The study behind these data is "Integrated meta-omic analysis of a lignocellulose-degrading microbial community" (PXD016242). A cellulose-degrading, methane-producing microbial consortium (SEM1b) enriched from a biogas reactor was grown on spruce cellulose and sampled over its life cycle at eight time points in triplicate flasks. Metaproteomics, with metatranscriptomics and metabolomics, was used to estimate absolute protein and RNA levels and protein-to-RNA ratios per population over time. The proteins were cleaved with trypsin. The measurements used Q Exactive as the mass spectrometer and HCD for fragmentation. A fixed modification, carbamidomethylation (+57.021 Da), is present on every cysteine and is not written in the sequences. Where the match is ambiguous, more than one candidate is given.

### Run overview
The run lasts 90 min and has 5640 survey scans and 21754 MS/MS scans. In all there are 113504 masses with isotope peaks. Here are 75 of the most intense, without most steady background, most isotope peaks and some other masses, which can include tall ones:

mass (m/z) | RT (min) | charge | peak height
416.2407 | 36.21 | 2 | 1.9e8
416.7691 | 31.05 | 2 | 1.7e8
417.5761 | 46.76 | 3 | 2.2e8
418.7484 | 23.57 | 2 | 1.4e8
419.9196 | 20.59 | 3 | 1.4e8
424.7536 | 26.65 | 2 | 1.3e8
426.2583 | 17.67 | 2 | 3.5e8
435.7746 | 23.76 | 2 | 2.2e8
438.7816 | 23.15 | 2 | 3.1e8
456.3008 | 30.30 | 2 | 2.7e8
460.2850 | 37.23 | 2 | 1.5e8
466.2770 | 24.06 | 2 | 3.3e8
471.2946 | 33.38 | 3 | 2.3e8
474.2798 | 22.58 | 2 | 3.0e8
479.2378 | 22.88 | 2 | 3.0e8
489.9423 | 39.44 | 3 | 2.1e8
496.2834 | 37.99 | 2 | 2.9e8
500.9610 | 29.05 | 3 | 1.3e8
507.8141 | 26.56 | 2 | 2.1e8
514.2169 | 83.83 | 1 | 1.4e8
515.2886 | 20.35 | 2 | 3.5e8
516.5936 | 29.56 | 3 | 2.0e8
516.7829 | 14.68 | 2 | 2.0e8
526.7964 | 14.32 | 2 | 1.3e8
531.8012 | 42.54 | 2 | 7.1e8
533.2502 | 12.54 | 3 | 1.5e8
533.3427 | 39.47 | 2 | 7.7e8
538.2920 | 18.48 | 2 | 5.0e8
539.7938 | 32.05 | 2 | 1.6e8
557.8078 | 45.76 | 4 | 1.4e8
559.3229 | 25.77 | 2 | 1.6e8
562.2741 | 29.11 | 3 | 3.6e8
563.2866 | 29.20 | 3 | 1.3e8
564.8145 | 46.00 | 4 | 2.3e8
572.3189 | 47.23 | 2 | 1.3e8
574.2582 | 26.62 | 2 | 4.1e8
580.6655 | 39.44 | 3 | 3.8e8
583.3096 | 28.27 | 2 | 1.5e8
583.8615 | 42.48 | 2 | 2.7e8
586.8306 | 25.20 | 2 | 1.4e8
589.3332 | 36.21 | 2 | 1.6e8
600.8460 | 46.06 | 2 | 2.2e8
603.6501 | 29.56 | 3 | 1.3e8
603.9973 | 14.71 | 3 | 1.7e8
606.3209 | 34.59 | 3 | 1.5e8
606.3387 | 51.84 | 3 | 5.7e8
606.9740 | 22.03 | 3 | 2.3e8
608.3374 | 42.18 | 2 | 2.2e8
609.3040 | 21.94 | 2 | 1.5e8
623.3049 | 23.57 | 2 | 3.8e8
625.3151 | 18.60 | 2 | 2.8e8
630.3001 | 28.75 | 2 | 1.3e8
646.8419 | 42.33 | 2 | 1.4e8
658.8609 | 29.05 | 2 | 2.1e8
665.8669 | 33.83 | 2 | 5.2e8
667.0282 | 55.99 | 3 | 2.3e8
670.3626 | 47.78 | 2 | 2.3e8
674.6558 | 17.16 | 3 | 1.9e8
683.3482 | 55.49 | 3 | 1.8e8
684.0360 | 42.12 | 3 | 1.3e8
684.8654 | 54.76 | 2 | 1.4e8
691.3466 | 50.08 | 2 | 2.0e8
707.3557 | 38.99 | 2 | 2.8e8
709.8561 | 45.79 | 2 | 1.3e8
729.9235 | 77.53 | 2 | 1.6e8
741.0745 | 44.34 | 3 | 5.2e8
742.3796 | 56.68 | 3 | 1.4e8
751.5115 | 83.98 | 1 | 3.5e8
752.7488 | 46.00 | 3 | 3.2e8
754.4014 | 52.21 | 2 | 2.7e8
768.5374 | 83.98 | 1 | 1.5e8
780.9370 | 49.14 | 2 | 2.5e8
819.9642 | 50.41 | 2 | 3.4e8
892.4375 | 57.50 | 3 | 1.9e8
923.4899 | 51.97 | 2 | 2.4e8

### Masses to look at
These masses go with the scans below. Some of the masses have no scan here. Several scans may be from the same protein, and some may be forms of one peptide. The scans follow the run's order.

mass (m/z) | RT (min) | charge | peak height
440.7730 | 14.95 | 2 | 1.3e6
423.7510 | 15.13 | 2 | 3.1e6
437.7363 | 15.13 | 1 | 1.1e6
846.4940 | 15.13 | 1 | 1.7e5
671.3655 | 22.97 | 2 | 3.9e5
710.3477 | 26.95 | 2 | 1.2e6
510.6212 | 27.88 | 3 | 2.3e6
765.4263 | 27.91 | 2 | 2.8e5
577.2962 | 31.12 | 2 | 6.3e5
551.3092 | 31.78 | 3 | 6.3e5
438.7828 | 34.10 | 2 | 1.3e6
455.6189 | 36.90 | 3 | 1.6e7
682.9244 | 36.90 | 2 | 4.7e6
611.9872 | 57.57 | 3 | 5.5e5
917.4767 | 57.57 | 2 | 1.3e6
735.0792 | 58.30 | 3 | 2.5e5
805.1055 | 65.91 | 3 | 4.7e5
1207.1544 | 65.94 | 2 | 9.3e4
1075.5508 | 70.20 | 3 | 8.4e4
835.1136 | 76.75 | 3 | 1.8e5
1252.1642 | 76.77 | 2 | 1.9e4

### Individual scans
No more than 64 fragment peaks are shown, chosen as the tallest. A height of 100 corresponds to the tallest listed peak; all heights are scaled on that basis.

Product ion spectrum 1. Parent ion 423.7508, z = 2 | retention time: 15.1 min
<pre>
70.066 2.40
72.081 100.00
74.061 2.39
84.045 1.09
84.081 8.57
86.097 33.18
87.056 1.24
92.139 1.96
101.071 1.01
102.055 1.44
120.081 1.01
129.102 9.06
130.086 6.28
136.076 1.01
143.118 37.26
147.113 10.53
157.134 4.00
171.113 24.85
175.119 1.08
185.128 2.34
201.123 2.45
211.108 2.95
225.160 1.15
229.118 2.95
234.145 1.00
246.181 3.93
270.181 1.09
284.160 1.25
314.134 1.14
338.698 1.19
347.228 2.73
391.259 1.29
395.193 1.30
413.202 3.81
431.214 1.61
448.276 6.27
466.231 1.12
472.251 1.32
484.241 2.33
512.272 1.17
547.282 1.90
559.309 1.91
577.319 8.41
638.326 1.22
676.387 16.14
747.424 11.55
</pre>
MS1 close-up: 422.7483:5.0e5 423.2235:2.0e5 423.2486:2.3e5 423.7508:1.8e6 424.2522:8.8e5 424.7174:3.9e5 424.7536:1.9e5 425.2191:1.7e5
Sequence: VAVETTVK
Reliability: confident
Could also be: n/a
Marked peaks:
ion	m/z
Imm-V	72.081
Imm-T	74.061
Imm-E-H2O	84.045
Imm-K-NH3	84.081
Imm-E	102.055
y(1)-H2O	129.102
y(1)-NH3	130.086
a(2)	143.118
y(1)	147.113
b(2)	171.113
internal TV	201.123
internal VE-H2O	211.108
internal VE	229.118
y(2)	246.181
b(3)	270.181
y(6)++	338.698
y(3)	347.228
internal VETT	431.214
y(4)	448.276
y(5)-H2O	559.309
y(5)	577.319
y(6)	676.387
y(7)	747.424

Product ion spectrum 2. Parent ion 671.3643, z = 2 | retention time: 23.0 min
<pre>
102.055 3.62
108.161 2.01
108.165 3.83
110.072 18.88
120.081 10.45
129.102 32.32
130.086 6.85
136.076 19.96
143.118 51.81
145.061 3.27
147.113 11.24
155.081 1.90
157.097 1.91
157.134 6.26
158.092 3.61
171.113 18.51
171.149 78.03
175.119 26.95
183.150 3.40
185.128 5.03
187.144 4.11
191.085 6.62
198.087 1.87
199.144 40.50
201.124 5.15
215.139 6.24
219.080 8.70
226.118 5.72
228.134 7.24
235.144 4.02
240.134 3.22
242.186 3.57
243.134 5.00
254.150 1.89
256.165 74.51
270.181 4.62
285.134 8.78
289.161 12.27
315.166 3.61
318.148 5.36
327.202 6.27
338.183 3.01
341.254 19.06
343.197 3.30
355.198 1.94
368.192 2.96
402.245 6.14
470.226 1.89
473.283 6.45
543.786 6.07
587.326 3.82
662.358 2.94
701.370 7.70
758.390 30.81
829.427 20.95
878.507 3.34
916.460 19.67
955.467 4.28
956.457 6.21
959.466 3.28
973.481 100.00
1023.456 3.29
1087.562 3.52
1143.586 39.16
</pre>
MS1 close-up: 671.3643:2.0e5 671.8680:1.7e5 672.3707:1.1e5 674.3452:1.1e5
Sequence: VVGIGSAGNNALNR
Reliability: confident
Could also be: n/a
Marked peaks:
ion	m/z
internal VG-CO	129.102
internal GI-CO	143.118
internal GS	145.061
internal VG	157.097
internal AL-CO	157.134
y(1)-NH3	158.092
internal GI	171.113
a(2)	171.149
y(1)	175.119
internal AL	185.128
b(2)	199.144
internal LN	228.134
b(3)	256.165
internal VGI	270.181
y(2)	289.161
internal GIGS	315.166
internal VGIG	327.202
y(3)	402.245
y(4)	473.283
y(11)++	543.786
y(5)	587.326
p-H2O++	662.358
y(6)	701.370
y(7)	758.390
y(8)	829.427
y(9)	916.460
y(10)-H2O	955.467
y(10)-NH3	956.457
y(10)	973.481
y(12)	1143.586

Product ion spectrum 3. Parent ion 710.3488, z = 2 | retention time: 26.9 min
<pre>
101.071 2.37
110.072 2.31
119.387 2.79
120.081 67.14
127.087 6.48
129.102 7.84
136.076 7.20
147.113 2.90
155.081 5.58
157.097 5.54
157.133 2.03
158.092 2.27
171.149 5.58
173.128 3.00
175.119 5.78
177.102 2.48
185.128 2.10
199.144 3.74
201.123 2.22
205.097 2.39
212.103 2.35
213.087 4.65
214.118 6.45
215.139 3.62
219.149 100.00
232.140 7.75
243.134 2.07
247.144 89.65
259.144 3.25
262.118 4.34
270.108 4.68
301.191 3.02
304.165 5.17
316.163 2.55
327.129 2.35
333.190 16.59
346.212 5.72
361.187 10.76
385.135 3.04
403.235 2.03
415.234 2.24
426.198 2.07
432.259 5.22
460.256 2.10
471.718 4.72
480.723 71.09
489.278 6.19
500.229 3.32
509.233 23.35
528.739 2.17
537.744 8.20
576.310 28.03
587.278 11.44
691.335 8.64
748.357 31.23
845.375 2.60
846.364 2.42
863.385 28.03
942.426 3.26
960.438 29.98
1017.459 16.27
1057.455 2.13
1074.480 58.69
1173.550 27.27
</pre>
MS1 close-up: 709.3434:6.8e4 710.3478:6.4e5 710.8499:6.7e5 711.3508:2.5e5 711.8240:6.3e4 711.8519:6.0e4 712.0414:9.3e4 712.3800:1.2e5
Sequence: FVVGGPN[Deamidated]GDSGVTGR
Reliability: confident
Could also be: n/a
Marked peaks:
ion	m/z
Imm-F	120.081
internal GP-CO	127.087
internal VG-CO	129.102
internal GP	155.081
internal VG	157.097
y(1)-NH3	158.092
internal VV-CO	171.149
internal VT-CO	173.128
y(1)	175.119
internal VV	199.144
internal VT	201.123
internal GGP	212.103
internal PN[Deamidated]	213.087
internal VGG	214.118
a(2)	219.149
y(2)	232.140
b(2)	247.144
internal GPN[Deamidated]	270.108
y(3)-NH3	316.163
internal GGPN[Deamidated]	327.129
y(3)	333.190
b(3)	346.212
internal PN[Deamidated]GD	385.135
b(4)	403.235
y(4)-NH3	415.234
y(4)	432.259
b(5)	460.256
y(10)-H2O++	471.718
y(10)++	480.723
y(5)	489.278
y(11)-H2O++	500.229
y(11)++	509.233
y(12)-H2O++	528.739
y(12)++	537.744
y(6)	576.310
y(13)++	587.278
y(7)	691.335
y(8)	748.357
y(9)-H2O	845.375
y(9)-NH3	846.364
y(9)	863.385
y(10)-H2O	942.426
y(10)	960.438
y(11)	1017.459
y(12)-NH3	1057.455
y(12)	1074.480
y(13)	1173.550

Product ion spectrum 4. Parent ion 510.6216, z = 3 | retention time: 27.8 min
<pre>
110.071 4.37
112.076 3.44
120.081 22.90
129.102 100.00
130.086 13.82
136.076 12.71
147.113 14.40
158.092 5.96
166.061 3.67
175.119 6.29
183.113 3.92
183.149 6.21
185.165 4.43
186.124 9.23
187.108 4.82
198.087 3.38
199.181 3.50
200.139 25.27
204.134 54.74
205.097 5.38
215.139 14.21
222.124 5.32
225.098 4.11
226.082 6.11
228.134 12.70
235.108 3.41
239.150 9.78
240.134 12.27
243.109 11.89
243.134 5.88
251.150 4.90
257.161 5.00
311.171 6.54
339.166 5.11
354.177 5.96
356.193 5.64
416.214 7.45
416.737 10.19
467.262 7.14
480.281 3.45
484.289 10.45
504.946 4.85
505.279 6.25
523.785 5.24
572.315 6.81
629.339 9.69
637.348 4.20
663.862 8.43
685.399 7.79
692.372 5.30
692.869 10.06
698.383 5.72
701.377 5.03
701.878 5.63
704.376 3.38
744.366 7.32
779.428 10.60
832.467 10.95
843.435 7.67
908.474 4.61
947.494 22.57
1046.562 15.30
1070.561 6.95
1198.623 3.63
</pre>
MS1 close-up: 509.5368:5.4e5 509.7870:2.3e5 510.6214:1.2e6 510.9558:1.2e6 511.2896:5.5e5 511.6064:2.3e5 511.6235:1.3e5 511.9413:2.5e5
Sequence: KQNIVDFLRPDGK
Reliability: confident
Could also be: n/a
Marked peaks:
ion	m/z
b(2)-H2O++	120.081
y(1)-H2O	129.102
y(1)-NH3	130.086
y(1)	147.113
y(2)-H2O	186.124
y(2)-NH3	187.108
internal NI-CO	200.139
y(2)	204.134
internal NI	228.134
b(2)-H2O	239.150
b(2)-NH3	240.134
internal QN	243.109
b(2)	257.161
b(3)-NH3	354.177
internal QNI	356.193
y(4)	416.214
y(7)++	416.737
b(4)-NH3	467.262
b(4)	484.289
p-NH3+++	504.946
p-NH3+++ 13C	505.279
y(9)++	523.785
y(5)	572.315
y(11)++	637.348
b(11)++	663.862
y(6)	685.399
b(12)++	692.372
y(12)-NH3++	692.869
b(6)	698.383
y(12)++	701.377
y(12)++ 13C	701.878
y(7)	832.467
y(8)	947.494
y(9)	1046.562

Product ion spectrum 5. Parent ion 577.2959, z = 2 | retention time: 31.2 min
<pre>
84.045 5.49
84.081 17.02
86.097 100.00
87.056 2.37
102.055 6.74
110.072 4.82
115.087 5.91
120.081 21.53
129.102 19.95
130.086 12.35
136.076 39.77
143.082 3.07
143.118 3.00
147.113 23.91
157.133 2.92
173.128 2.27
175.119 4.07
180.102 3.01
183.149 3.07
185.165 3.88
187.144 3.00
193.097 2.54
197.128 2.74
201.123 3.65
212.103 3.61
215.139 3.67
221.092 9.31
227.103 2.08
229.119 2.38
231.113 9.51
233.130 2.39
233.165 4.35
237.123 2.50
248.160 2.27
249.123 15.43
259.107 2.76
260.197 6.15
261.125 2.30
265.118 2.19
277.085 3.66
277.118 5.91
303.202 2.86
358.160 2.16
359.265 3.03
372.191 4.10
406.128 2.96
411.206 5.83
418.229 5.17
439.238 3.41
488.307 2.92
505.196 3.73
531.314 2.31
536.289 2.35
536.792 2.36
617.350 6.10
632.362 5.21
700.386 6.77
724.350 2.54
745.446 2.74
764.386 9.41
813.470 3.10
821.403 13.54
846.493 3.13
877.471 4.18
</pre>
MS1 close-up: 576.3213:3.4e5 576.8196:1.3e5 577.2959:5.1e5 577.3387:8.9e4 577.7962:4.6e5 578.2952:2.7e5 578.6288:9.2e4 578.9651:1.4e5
Sequence: EFIM[Oxidation]EEVIK
Reliability: confident
Could also be: n/a
Marked peaks:
ion	m/z
Imm-E-H2O	84.045
Imm-K-NH3	84.081
Imm-L/I	86.097
a(1)	102.055
Imm-F	120.081
y(1)-H2O	129.102
y(1)-NH3	130.086
y(1)	147.113
internal EV-CO	201.123
internal EV	229.119
internal IM[Oxidation]-CO	233.130
a(2)	249.123
b(2)-H2O	259.107
y(2)	260.197
internal IM[Oxidation]	261.125
internal M[Oxidation]E	277.085
b(2)	277.118
internal EEV	358.160
y(3)	359.265
b(3)-H2O	372.191
internal M[Oxidation]EE	406.128
y(7)++	439.238
y(4)	488.307
internal M[Oxidation]EEV	505.196
y(5)	617.350
y(6)-CH4SO	700.386
y(6)	764.386
y(7)-CH4SO	813.470
y(7)	877.471

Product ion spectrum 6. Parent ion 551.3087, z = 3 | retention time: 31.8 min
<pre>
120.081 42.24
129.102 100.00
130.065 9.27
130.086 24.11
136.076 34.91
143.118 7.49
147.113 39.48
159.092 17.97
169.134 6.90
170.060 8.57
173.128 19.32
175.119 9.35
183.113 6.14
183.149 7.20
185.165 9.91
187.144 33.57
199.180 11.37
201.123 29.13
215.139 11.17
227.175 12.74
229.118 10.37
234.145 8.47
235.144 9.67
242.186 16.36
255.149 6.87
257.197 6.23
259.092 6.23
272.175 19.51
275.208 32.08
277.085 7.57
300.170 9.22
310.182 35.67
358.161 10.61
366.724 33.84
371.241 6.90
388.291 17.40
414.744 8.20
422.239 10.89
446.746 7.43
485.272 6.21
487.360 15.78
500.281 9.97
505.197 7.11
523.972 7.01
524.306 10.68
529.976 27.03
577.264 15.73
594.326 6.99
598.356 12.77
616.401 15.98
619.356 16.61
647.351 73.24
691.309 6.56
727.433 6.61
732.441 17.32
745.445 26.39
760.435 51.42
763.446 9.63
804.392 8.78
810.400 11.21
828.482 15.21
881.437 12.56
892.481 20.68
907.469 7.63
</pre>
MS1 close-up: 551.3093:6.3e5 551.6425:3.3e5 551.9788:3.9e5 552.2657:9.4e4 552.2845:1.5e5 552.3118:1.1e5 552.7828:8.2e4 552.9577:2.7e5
Sequence: TLREFIM[Oxidation]EEVIKK
Reliability: confident
Could also be: n/a
Marked peaks:
ion	m/z
Imm-F	120.081
y(1)-H2O	129.102
y(1)-NH3	130.086
y(1)	147.113
a(2)	187.144
b(2)	215.139
y(2)-H2O	257.197
y(2)	275.208
internal EEV	358.161
b(3)	371.241
y(3)	388.291
y(7)-CH4SO++	414.744
y(7)++	446.746
y(4)	487.360
b(4)	500.281
internal M[Oxidation]EEV	505.197
p-CH4SO+++	529.976
y(5)	616.401
a(5)	619.356
b(5)	647.351
y(6)-H2O	727.433
a(6)	732.441
y(6)	745.445
b(6)	760.435
y(7)-CH4SO	828.482
y(7)	892.481
b(7)	907.469

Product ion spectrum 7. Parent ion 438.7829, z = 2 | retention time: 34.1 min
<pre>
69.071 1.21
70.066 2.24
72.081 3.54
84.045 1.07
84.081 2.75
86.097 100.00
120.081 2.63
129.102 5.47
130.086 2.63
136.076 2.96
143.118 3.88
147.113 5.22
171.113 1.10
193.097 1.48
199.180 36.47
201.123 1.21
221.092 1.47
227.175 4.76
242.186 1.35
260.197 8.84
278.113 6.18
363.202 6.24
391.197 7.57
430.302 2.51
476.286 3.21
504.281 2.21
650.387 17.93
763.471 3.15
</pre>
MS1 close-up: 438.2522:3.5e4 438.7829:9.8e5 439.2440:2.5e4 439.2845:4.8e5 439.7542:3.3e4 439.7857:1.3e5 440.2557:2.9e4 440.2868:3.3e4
Sequence: LIGYGIIK
Reliability: confident
Could also be: n/a
Marked peaks:
ion	m/z
Imm-K-NH3	84.081
Imm-L/I	86.097
y(1)-H2O	129.102
y(1)-NH3	130.086
Imm-Y	136.076
internal IG-CO	143.118
y(1)	147.113
internal IG	171.113
internal GY-CO	193.097
a(2)	199.180
internal GY	221.092
b(2)	227.175
y(2)-H2O	242.186
y(2)	260.197
internal GYG	278.113
internal IGYG	391.197
y(4)	430.302
a(5)	476.286
b(5)	504.281
y(6)	650.387
y(7)	763.471

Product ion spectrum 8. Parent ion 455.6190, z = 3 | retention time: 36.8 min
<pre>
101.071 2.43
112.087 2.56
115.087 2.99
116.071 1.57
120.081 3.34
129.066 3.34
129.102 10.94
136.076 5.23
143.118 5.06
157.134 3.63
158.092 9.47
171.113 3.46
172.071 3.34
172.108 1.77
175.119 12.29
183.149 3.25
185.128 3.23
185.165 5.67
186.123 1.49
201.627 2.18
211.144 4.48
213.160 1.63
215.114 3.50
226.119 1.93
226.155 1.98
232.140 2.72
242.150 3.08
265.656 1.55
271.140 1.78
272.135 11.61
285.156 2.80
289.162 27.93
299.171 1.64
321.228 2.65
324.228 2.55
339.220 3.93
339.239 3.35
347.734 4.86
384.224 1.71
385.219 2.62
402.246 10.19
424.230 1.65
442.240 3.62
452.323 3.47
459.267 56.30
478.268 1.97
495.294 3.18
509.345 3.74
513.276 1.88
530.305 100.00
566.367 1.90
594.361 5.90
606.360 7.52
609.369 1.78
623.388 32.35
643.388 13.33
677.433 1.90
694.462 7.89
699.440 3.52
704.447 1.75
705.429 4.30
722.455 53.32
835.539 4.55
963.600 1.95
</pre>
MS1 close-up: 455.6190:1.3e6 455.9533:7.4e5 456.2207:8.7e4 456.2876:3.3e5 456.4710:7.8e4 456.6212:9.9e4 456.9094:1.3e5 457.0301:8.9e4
Sequence: KPLLGNVIAGLGGR
Reliability: confident
Could also be: n/a
Marked peaks:
ion	m/z
internal AG-CO	101.071
Imm-R-NH3	112.087
internal AG	129.066
internal LG-CO	143.118
internal IA-CO	157.134
y(1)-NH3	158.092
internal LG	171.113
internal GN	172.071
y(1)	175.119
internal PL-CO	183.149
internal IA	185.128
internal VI-CO	185.165
y(4)++	201.627
internal PL	211.144
internal VI	213.160
y(2)-NH3	215.114
b(2)	226.155
y(2)	232.140
internal IAG	242.150
y(6)++	265.656
internal GNV	271.140
y(3)-NH3	272.135
internal LGN	285.156
y(3)	289.162
internal AGLG	299.171
b(3)-H2O	321.228
internal PLL	324.228
b(3)	339.239
internal LGNV	384.224
y(4)-NH3	385.219
y(4)	402.246
y(5)-NH3	442.240
b(4)	452.323
y(5)	459.267
internal PLLGN	495.294
b(5)	509.345
y(6)-NH3	513.276
y(6)	530.305
internal PLLGNV	594.361
b(6)-NH3	606.360
b(6)	623.388
y(7)	643.388
a(7)	694.462
b(7)-H2O	704.447
b(7)-NH3	705.429
b(7)	722.455
b(8)	835.539
b(10)	963.600

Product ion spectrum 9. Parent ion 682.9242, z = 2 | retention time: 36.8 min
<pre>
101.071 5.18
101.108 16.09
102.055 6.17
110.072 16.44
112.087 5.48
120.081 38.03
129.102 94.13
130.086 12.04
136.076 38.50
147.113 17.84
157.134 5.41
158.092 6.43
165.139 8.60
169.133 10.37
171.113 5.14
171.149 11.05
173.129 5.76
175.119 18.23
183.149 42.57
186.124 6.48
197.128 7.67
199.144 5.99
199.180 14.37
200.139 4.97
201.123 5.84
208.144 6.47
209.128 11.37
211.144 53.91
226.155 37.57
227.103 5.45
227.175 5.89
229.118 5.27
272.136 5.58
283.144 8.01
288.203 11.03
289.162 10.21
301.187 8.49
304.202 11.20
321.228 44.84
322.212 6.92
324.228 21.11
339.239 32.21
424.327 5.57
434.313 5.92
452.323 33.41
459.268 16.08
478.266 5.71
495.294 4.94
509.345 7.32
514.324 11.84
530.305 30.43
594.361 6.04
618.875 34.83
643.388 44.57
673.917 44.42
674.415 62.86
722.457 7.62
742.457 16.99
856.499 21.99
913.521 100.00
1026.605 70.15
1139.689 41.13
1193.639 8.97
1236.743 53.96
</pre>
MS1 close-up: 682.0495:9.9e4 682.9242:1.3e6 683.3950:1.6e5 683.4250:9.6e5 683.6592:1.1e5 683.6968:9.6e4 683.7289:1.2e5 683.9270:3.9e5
The same neutral mass as scan 8, in a different charge state and at about the same time. Shared peaks include that scan's b(4), b(5), b(7), y(1), y(3), y(5), y(6) and y(7).
Sequence: KPLLGNVIAGLGGR
Reliability: confident
Could also be: n/a
Marked peaks:
ion	m/z
a(1)	101.108
Imm-R-NH3	112.087
y(1)-NH3	158.092
internal LG	171.113
y(1)	175.119
internal PL-CO	183.149
internal LL-CO	199.180
b(2)-H2O	208.144
b(2)-NH3	209.128
internal PL	211.144
b(2)	226.155
internal LL	227.175
y(3)-NH3	272.136
y(3)	289.162
b(3)-H2O	321.228
b(3)-NH3	322.212
internal PLL	324.228
b(3)	339.239
a(4)	424.327
b(4)-H2O	434.313
b(4)	452.323
y(5)	459.268
internal PLLGN	495.294
b(5)	509.345
y(6)	530.305
internal PLLGNV	594.361
y(13)++	618.875
y(7)	643.388
p-H2O++	673.917
p-NH3++	674.415
b(7)	722.457
y(8)	742.457
y(9)	856.499
y(10)	913.521
y(11)	1026.605
y(12)	1139.689
y(13)	1236.743

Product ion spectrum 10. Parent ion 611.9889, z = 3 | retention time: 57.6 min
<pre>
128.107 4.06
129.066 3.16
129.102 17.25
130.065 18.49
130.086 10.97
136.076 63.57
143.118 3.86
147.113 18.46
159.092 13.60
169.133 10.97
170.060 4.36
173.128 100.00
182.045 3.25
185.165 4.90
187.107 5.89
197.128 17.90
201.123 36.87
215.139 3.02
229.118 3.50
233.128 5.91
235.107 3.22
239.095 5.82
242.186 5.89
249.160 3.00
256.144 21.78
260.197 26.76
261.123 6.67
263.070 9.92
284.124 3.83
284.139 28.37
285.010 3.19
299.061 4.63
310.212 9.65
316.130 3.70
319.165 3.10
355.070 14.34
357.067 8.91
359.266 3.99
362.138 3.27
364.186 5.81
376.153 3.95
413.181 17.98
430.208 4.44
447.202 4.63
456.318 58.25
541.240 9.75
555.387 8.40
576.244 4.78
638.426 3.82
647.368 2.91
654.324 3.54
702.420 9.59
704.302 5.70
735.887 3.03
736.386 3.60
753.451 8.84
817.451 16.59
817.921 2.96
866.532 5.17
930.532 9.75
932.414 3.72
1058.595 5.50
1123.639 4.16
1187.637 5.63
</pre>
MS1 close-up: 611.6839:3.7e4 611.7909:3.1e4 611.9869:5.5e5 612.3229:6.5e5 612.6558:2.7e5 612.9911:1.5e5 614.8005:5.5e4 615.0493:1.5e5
Sequence: SIYPWEQLDM[Oxidation]VPVLK
Reliability: confident
Could also be: n/a
Marked peaks:
ion	m/z
y(1)-H2O	129.102
y(1)-NH3	130.086
Imm-Y	136.076
y(1)	147.113
Imm-W	159.092
internal VP-CO	169.133
a(2)	173.128
internal VP	197.128
b(2)	201.123
internal LD	229.118
internal YP-CO	233.128
y(2)-H2O	242.186
internal PW-CO	256.144
y(2)	260.197
internal YP	261.123
internal DM[Oxidation]	263.070
internal PW	284.139
internal PVL	310.212
internal WE	316.130
y(3)	359.266
internal DM[Oxidation]V	362.138
b(3)	364.186
internal LDM[Oxidation]	376.153
internal PWE	413.181
internal YPW	447.202
y(4)	456.318
internal PWEQ	541.240
y(5)	555.387
internal YPWE	576.244
y(6)-CH4SO	638.426
internal PWEQL	654.324
y(6)	702.420
y(12)++	735.887
y(12)++ 13C	736.386
y(7)-CH4SO	753.451
y(7)	817.451
y(8)-CH4SO	866.532
y(8)	930.532
y(9)	1058.595
y(10)-CH4SO	1123.639
y(10)	1187.637

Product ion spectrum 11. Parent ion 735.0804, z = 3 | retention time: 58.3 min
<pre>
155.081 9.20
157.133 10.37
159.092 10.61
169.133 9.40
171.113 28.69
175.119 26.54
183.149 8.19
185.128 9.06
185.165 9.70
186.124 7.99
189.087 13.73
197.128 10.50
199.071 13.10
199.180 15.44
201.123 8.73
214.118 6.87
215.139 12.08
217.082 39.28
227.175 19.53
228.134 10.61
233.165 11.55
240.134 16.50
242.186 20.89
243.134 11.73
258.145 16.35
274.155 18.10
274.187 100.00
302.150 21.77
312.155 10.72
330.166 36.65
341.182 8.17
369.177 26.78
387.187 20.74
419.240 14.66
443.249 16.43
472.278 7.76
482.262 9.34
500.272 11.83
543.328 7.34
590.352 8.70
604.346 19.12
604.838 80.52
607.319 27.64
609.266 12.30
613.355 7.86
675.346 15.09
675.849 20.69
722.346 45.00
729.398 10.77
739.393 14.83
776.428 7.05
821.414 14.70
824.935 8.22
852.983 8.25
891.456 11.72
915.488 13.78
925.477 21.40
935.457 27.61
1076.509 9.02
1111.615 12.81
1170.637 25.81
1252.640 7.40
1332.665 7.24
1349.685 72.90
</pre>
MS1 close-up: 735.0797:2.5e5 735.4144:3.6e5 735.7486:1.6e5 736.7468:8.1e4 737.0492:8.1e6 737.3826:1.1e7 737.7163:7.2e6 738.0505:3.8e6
Sequence: GISEIILKPGFINVDFADVR
Reliability: confident
Could also be: n/a
Marked peaks:
ion	m/z
internal PG	155.081
b(2)	171.113
y(1)	175.119
internal NV-CO	186.124
internal SE-CO	189.087
internal SE-H2O	199.071
internal II-CO	199.180
internal IS	201.123
internal NV	214.118
internal EI-CO	215.139
internal SE	217.082
internal II	227.175
internal IN	228.134
b(3)-H2O	240.134
internal LK	242.186
internal EI	243.134
b(3)	258.145
y(2)	274.187
internal PGF	302.150
internal ISE-H2O	312.155
internal ISE	330.166
b(4)-H2O	369.177
b(4)	387.187
internal ISEI	443.249
a(5)	472.278
b(5)-H2O	482.262
b(5)	500.272
y(5)	607.319
b(6)	613.355
y(12)++	675.346
y(12)++ 13C	675.849
y(6)	722.346
p-NH3+++	729.398
y(13)++	739.393
y(7)	821.414
y(8)	935.457
y(11)	1252.640
y(12)-NH3	1332.665
y(12)	1349.685

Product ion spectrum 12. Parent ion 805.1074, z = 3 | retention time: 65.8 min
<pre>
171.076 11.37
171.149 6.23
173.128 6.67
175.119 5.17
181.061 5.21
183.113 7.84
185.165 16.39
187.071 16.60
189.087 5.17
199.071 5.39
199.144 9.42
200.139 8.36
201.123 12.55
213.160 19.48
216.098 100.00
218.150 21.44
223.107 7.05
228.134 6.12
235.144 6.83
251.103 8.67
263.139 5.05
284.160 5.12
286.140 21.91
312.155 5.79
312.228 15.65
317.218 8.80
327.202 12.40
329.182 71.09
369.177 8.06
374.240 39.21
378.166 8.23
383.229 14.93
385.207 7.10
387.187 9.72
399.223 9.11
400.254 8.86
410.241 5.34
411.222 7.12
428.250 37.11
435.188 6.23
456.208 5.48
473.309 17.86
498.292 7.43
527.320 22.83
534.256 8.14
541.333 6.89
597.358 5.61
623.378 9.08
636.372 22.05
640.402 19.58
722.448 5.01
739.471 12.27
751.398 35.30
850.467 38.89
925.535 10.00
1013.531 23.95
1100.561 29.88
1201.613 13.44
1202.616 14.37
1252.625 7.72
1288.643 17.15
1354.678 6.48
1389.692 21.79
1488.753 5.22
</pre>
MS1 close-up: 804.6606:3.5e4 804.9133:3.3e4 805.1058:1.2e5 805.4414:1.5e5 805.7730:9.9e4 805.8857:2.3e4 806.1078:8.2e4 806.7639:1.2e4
Sequence: TNLVVLVGEVTSTSYVDYVGVAK
Reliability: probable
Could also be: n/a
Marked peaks:
ion	m/z
internal TS-H2O	171.076
internal VV-CO	171.149
internal LV-CO	185.165
internal GE	187.071
internal TS	189.087
b(2)-NH3	199.071
internal VV	199.144
y(2)-H2O	200.139
y(2)-NH3	201.123
internal LV	213.160
b(2)	216.098
y(2)	218.150
internal SY-CO	223.107
internal NL	228.134
internal YV-CO	235.144
internal SY	251.103
internal YV	263.139
internal VGE	286.140
b(3)-NH3	312.155
internal LVV	312.228
y(3)	317.218
internal NLV	327.202
b(3)	329.182
y(4)	374.240
internal YVD	378.166
internal VGEV	385.207
internal GEVT	387.187
internal LVGE	399.223
a(4)	400.254
b(4)-H2O	410.241
b(4)-NH3	411.222
b(4)	428.250
internal DYVG	435.188
y(5)	473.309
b(5)	527.320
b(6)-NH3	623.378
y(6)	636.372
b(6)	640.402
b(7)-NH3	722.448
b(7)	739.471
y(7)	751.398
y(8)	850.467
b(9)	925.535
y(9)	1013.531
y(10)	1100.561
y(11)	1201.613
y(11) 13C	1202.616
y(12)	1288.643
y(13)	1389.692
y(14)	1488.753

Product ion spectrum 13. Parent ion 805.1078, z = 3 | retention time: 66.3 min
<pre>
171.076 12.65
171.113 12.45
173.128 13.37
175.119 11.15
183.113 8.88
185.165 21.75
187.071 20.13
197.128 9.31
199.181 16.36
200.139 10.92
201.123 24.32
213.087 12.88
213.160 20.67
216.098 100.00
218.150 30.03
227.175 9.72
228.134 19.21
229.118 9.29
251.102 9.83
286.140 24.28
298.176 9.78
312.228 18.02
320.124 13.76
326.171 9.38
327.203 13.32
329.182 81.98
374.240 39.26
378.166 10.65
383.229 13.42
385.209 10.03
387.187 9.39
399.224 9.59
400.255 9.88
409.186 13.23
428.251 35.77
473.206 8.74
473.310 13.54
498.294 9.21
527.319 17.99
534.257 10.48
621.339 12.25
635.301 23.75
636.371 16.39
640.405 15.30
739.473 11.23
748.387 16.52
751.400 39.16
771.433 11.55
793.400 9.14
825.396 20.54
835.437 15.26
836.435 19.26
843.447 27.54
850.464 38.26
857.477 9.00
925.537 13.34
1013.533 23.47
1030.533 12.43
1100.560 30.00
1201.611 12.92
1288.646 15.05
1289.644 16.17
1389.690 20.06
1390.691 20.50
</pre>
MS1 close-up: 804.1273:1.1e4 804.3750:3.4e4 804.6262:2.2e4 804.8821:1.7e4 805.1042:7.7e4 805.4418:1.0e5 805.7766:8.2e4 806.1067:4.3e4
The same precursor as scan 12 and at about the same time. The peaks in common include scan 12's y(6), y(7), y(8), y(9), y(10), y(11), y(12) and y(13).
Sequence: TNLVVLVGEVTSTSYVDYVGVAK
Reliability: probable
Could also be: n/a
Marked peaks:
ion	m/z
internal VA	171.113
internal LV-CO	185.165
internal GE	187.071
y(2)-H2O	200.139
y(2)-NH3	201.123
internal LV	213.160
b(2)	216.098
y(2)	218.150
internal NL	228.134
internal EV	229.118
internal SY	251.102
internal VGE	286.140
internal LVV	312.228
internal NLV	327.203
b(3)	329.182
y(4)	374.240
internal YVD	378.166
internal VGEV	385.209
internal GEVT	387.187
internal LVGE	399.224
a(4)	400.255
b(4)	428.251
y(5)	473.310
b(5)	527.319
y(6)	636.371
b(6)	640.405
b(7)	739.473
y(7)	751.400
y(8)	850.464
b(9)	925.537
y(9)	1013.533
y(10)	1100.560
y(11)	1201.611
y(12)	1288.646
y(12) 13C	1289.644
y(13)	1389.690
y(13) 13C	1390.691

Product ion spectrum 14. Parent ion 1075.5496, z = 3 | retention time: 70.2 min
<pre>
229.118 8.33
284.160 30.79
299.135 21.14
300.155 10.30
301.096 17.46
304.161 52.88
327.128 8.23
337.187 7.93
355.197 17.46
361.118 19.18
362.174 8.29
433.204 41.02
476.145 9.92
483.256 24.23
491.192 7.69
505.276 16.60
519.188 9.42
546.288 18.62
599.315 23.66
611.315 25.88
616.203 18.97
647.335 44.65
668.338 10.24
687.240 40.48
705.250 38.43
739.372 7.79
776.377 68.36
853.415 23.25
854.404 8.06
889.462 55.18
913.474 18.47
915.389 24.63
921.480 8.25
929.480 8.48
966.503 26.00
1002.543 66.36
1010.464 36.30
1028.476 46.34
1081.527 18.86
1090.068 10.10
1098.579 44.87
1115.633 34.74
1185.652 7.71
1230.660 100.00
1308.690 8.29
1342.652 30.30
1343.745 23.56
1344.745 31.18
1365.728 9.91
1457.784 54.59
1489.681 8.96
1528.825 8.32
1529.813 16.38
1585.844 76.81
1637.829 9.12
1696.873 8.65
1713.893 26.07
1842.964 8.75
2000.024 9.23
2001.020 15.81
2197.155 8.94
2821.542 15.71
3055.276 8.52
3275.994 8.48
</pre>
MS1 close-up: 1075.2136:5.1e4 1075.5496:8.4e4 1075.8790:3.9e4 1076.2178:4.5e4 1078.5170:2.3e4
Sequence: GTCAEDAPIIPVSAQQGANIDILIETIEER as its M+1 isotope
Reliability: confident
Could also be: n/a
Marked peaks:
ion	m/z
internal ID	229.118
internal PVS	284.160
b(3)-H2O	301.096
y(2)	304.161
internal PVSA	355.197
internal CAE	361.118
y(3)	433.204
internal CAED	476.145
internal PVSAQ	483.256
a(5)	491.192
b(5)	519.188
y(4)	546.288
internal PVSAQQ	611.315
b(6)-H2O	616.203
y(5)	647.335
b(7)-H2O	687.240
b(7)	705.250
y(6)	776.377
y(7)	889.462
b(9)	915.389
y(16)++	921.480
y(8)	1002.543
b(10)-H2O	1010.464
b(10)	1028.476
y(20)-NH3++	1090.068
y(20)++	1098.579
y(9)	1115.633
y(10)	1230.660
y(11)	1343.745
y(11) 13C	1344.745
y(12)	1457.784
y(13)	1528.825
y(14)	1585.844
y(15)-NH3	1696.873
y(15)	1713.893
y(18)	2000.024
y(18) 13C	2001.020

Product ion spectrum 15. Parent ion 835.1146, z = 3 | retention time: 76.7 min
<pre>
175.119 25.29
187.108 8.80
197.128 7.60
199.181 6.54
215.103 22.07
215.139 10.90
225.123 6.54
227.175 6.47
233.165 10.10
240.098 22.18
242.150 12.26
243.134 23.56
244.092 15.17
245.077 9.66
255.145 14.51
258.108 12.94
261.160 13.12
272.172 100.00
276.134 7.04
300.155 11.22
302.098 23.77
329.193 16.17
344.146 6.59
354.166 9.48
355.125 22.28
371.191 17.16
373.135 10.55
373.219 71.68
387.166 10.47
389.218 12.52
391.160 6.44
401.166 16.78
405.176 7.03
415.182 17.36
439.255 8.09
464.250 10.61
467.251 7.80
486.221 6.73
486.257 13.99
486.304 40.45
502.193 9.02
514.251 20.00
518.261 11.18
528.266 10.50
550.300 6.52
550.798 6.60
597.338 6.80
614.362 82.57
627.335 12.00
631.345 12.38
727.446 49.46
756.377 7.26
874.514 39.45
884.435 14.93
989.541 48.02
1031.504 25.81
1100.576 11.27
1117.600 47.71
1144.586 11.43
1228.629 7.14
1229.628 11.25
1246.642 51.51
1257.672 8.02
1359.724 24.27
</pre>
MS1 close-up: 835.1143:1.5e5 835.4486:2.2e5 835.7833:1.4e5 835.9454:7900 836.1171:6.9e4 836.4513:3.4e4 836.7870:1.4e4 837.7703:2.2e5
Sequence: VDEGILEQFLIEQDFIQLTPR
Reliability: probable
Could also be: n/a
Marked peaks:
ion	m/z
y(1)	175.119
a(2)	187.108
internal LT-H2O	197.128
internal IL-CO	199.181
b(2)	215.103
internal LT	215.139
internal LE-H2O	225.123
internal IL	227.175
internal FL-CO	233.165
internal EQ-H2O	240.098
internal IQ	242.150
internal LE	243.134
internal QD	244.092
internal DE	245.077
y(2)-NH3	255.145
internal EQ	258.108
internal FL	261.160
y(2)	272.172
internal QF	276.134
internal EGI	300.155
internal DEG	302.098
b(3)	344.146
internal EQD-H2O	355.125
internal LEQ	371.191
internal EQD	373.135
y(3)	373.219
internal EQF-H2O	387.166
internal QFL	389.218
internal QDF	391.160
b(4)	401.166
internal EQF	405.176
internal DEGI	415.182
internal IEQD	486.221
a(5)	486.257
y(4)	486.304
b(5)	514.251
internal LEQF	518.261
y(9)-H2O++	550.300
y(9)-H2O++ 13C	550.798
y(5)-NH3	597.338
y(5)	614.362
b(6)	627.335
y(6)	727.446
b(7)	756.377
y(7)	874.514
b(8)	884.435
y(8)	989.541
b(9)	1031.504
y(9)-NH3	1100.576
y(9)	1117.600
b(10)	1144.586
y(10)-H2O	1228.629
y(10)	1246.642
b(11)	1257.672
y(11)	1359.724

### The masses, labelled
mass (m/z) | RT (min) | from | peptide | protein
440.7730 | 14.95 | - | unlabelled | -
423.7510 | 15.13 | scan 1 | VAVETTVK | metK
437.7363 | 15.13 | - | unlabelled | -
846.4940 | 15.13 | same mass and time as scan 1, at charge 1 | VAVETTVK | metK
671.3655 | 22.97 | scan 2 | VVGIGSAGNNALNR | ftsZ
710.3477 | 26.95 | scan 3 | FVVGGPN[Deamidated]GDSGVTGR | metK
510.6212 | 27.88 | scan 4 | KQNIVDFLRPDGK | metK
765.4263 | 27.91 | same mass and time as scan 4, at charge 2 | KQNIVDFLRPDGK | metK
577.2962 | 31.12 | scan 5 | EFIM[Oxidation]EEVIK | metK
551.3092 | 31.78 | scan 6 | TLREFIM[Oxidation]EEVIKK | metK
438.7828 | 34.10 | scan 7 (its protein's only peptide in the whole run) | LIGYGIIK | eif2g (rests on one peptide)
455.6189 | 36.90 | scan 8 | KPLLGNVIAGLGGR | Pyruvate synthase subunit PorA (Pyruvate oxidoreductasealpha chain) (POR) (Pyruvic-ferredoxin oxidoreductase subunit alpha) (B5Y9Q8)
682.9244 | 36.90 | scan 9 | KPLLGNVIAGLGGR | Pyruvate synthase subunit PorA (Pyruvate oxidoreductasealpha chain) (POR) (Pyruvic-ferredoxin oxidoreductase subunit alpha) (B5Y9Q8)
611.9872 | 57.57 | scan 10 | SIYPWEQLDM[Oxidation]VPVLK | metK
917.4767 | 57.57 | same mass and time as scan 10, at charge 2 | SIYPWEQLDM[Oxidation]VPVLK | metK
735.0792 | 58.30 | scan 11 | GISEIILKPGFINVDFADVR | ftsZ
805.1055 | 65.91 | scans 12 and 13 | TNLVVLVGEVTSTSYVDYVGVAK | metK
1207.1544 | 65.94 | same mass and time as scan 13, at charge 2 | TNLVVLVGEVTSTSYVDYVGVAK | metK
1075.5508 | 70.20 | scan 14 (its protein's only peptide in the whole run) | GTCAEDAPIIPVSAQQGANIDILIETIEER as its M+1 isotope | eif2g (rests on one peptide)
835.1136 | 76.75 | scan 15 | VDEGILEQFLIEQDFIQLTPR | metK
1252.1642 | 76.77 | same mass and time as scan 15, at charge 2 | VDEGILEQFLIEQDFIQLTPR | metK

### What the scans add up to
- Scans 1, 3, 4, 5, 6, 10, 12, 13 and 15: 8 peptides of S-adenosylmethionine synthase (metK, B5Y952, Coprothermobacter proteolyticus). These scans cover residues 42-72, 163-175, 207-219, 240-254, 330-350 and 378-392 of its 403 residues.
- Scans 2 and 11: 2 peptides of Cell division protein FtsZ (ftsZ, B5Y8D3, Coprothermobacter proteolyticus). These scans cover residues 18-31 and 199-218 of its 352 residues.
- Scans 7 and 14: 2 peptides of Translation initiation factor 2 subunit gamma (eif2g, O26361, Methanothermobacter thermautotrophicus). These scans cover residues 167-196 and 401-408 of its 408 residues.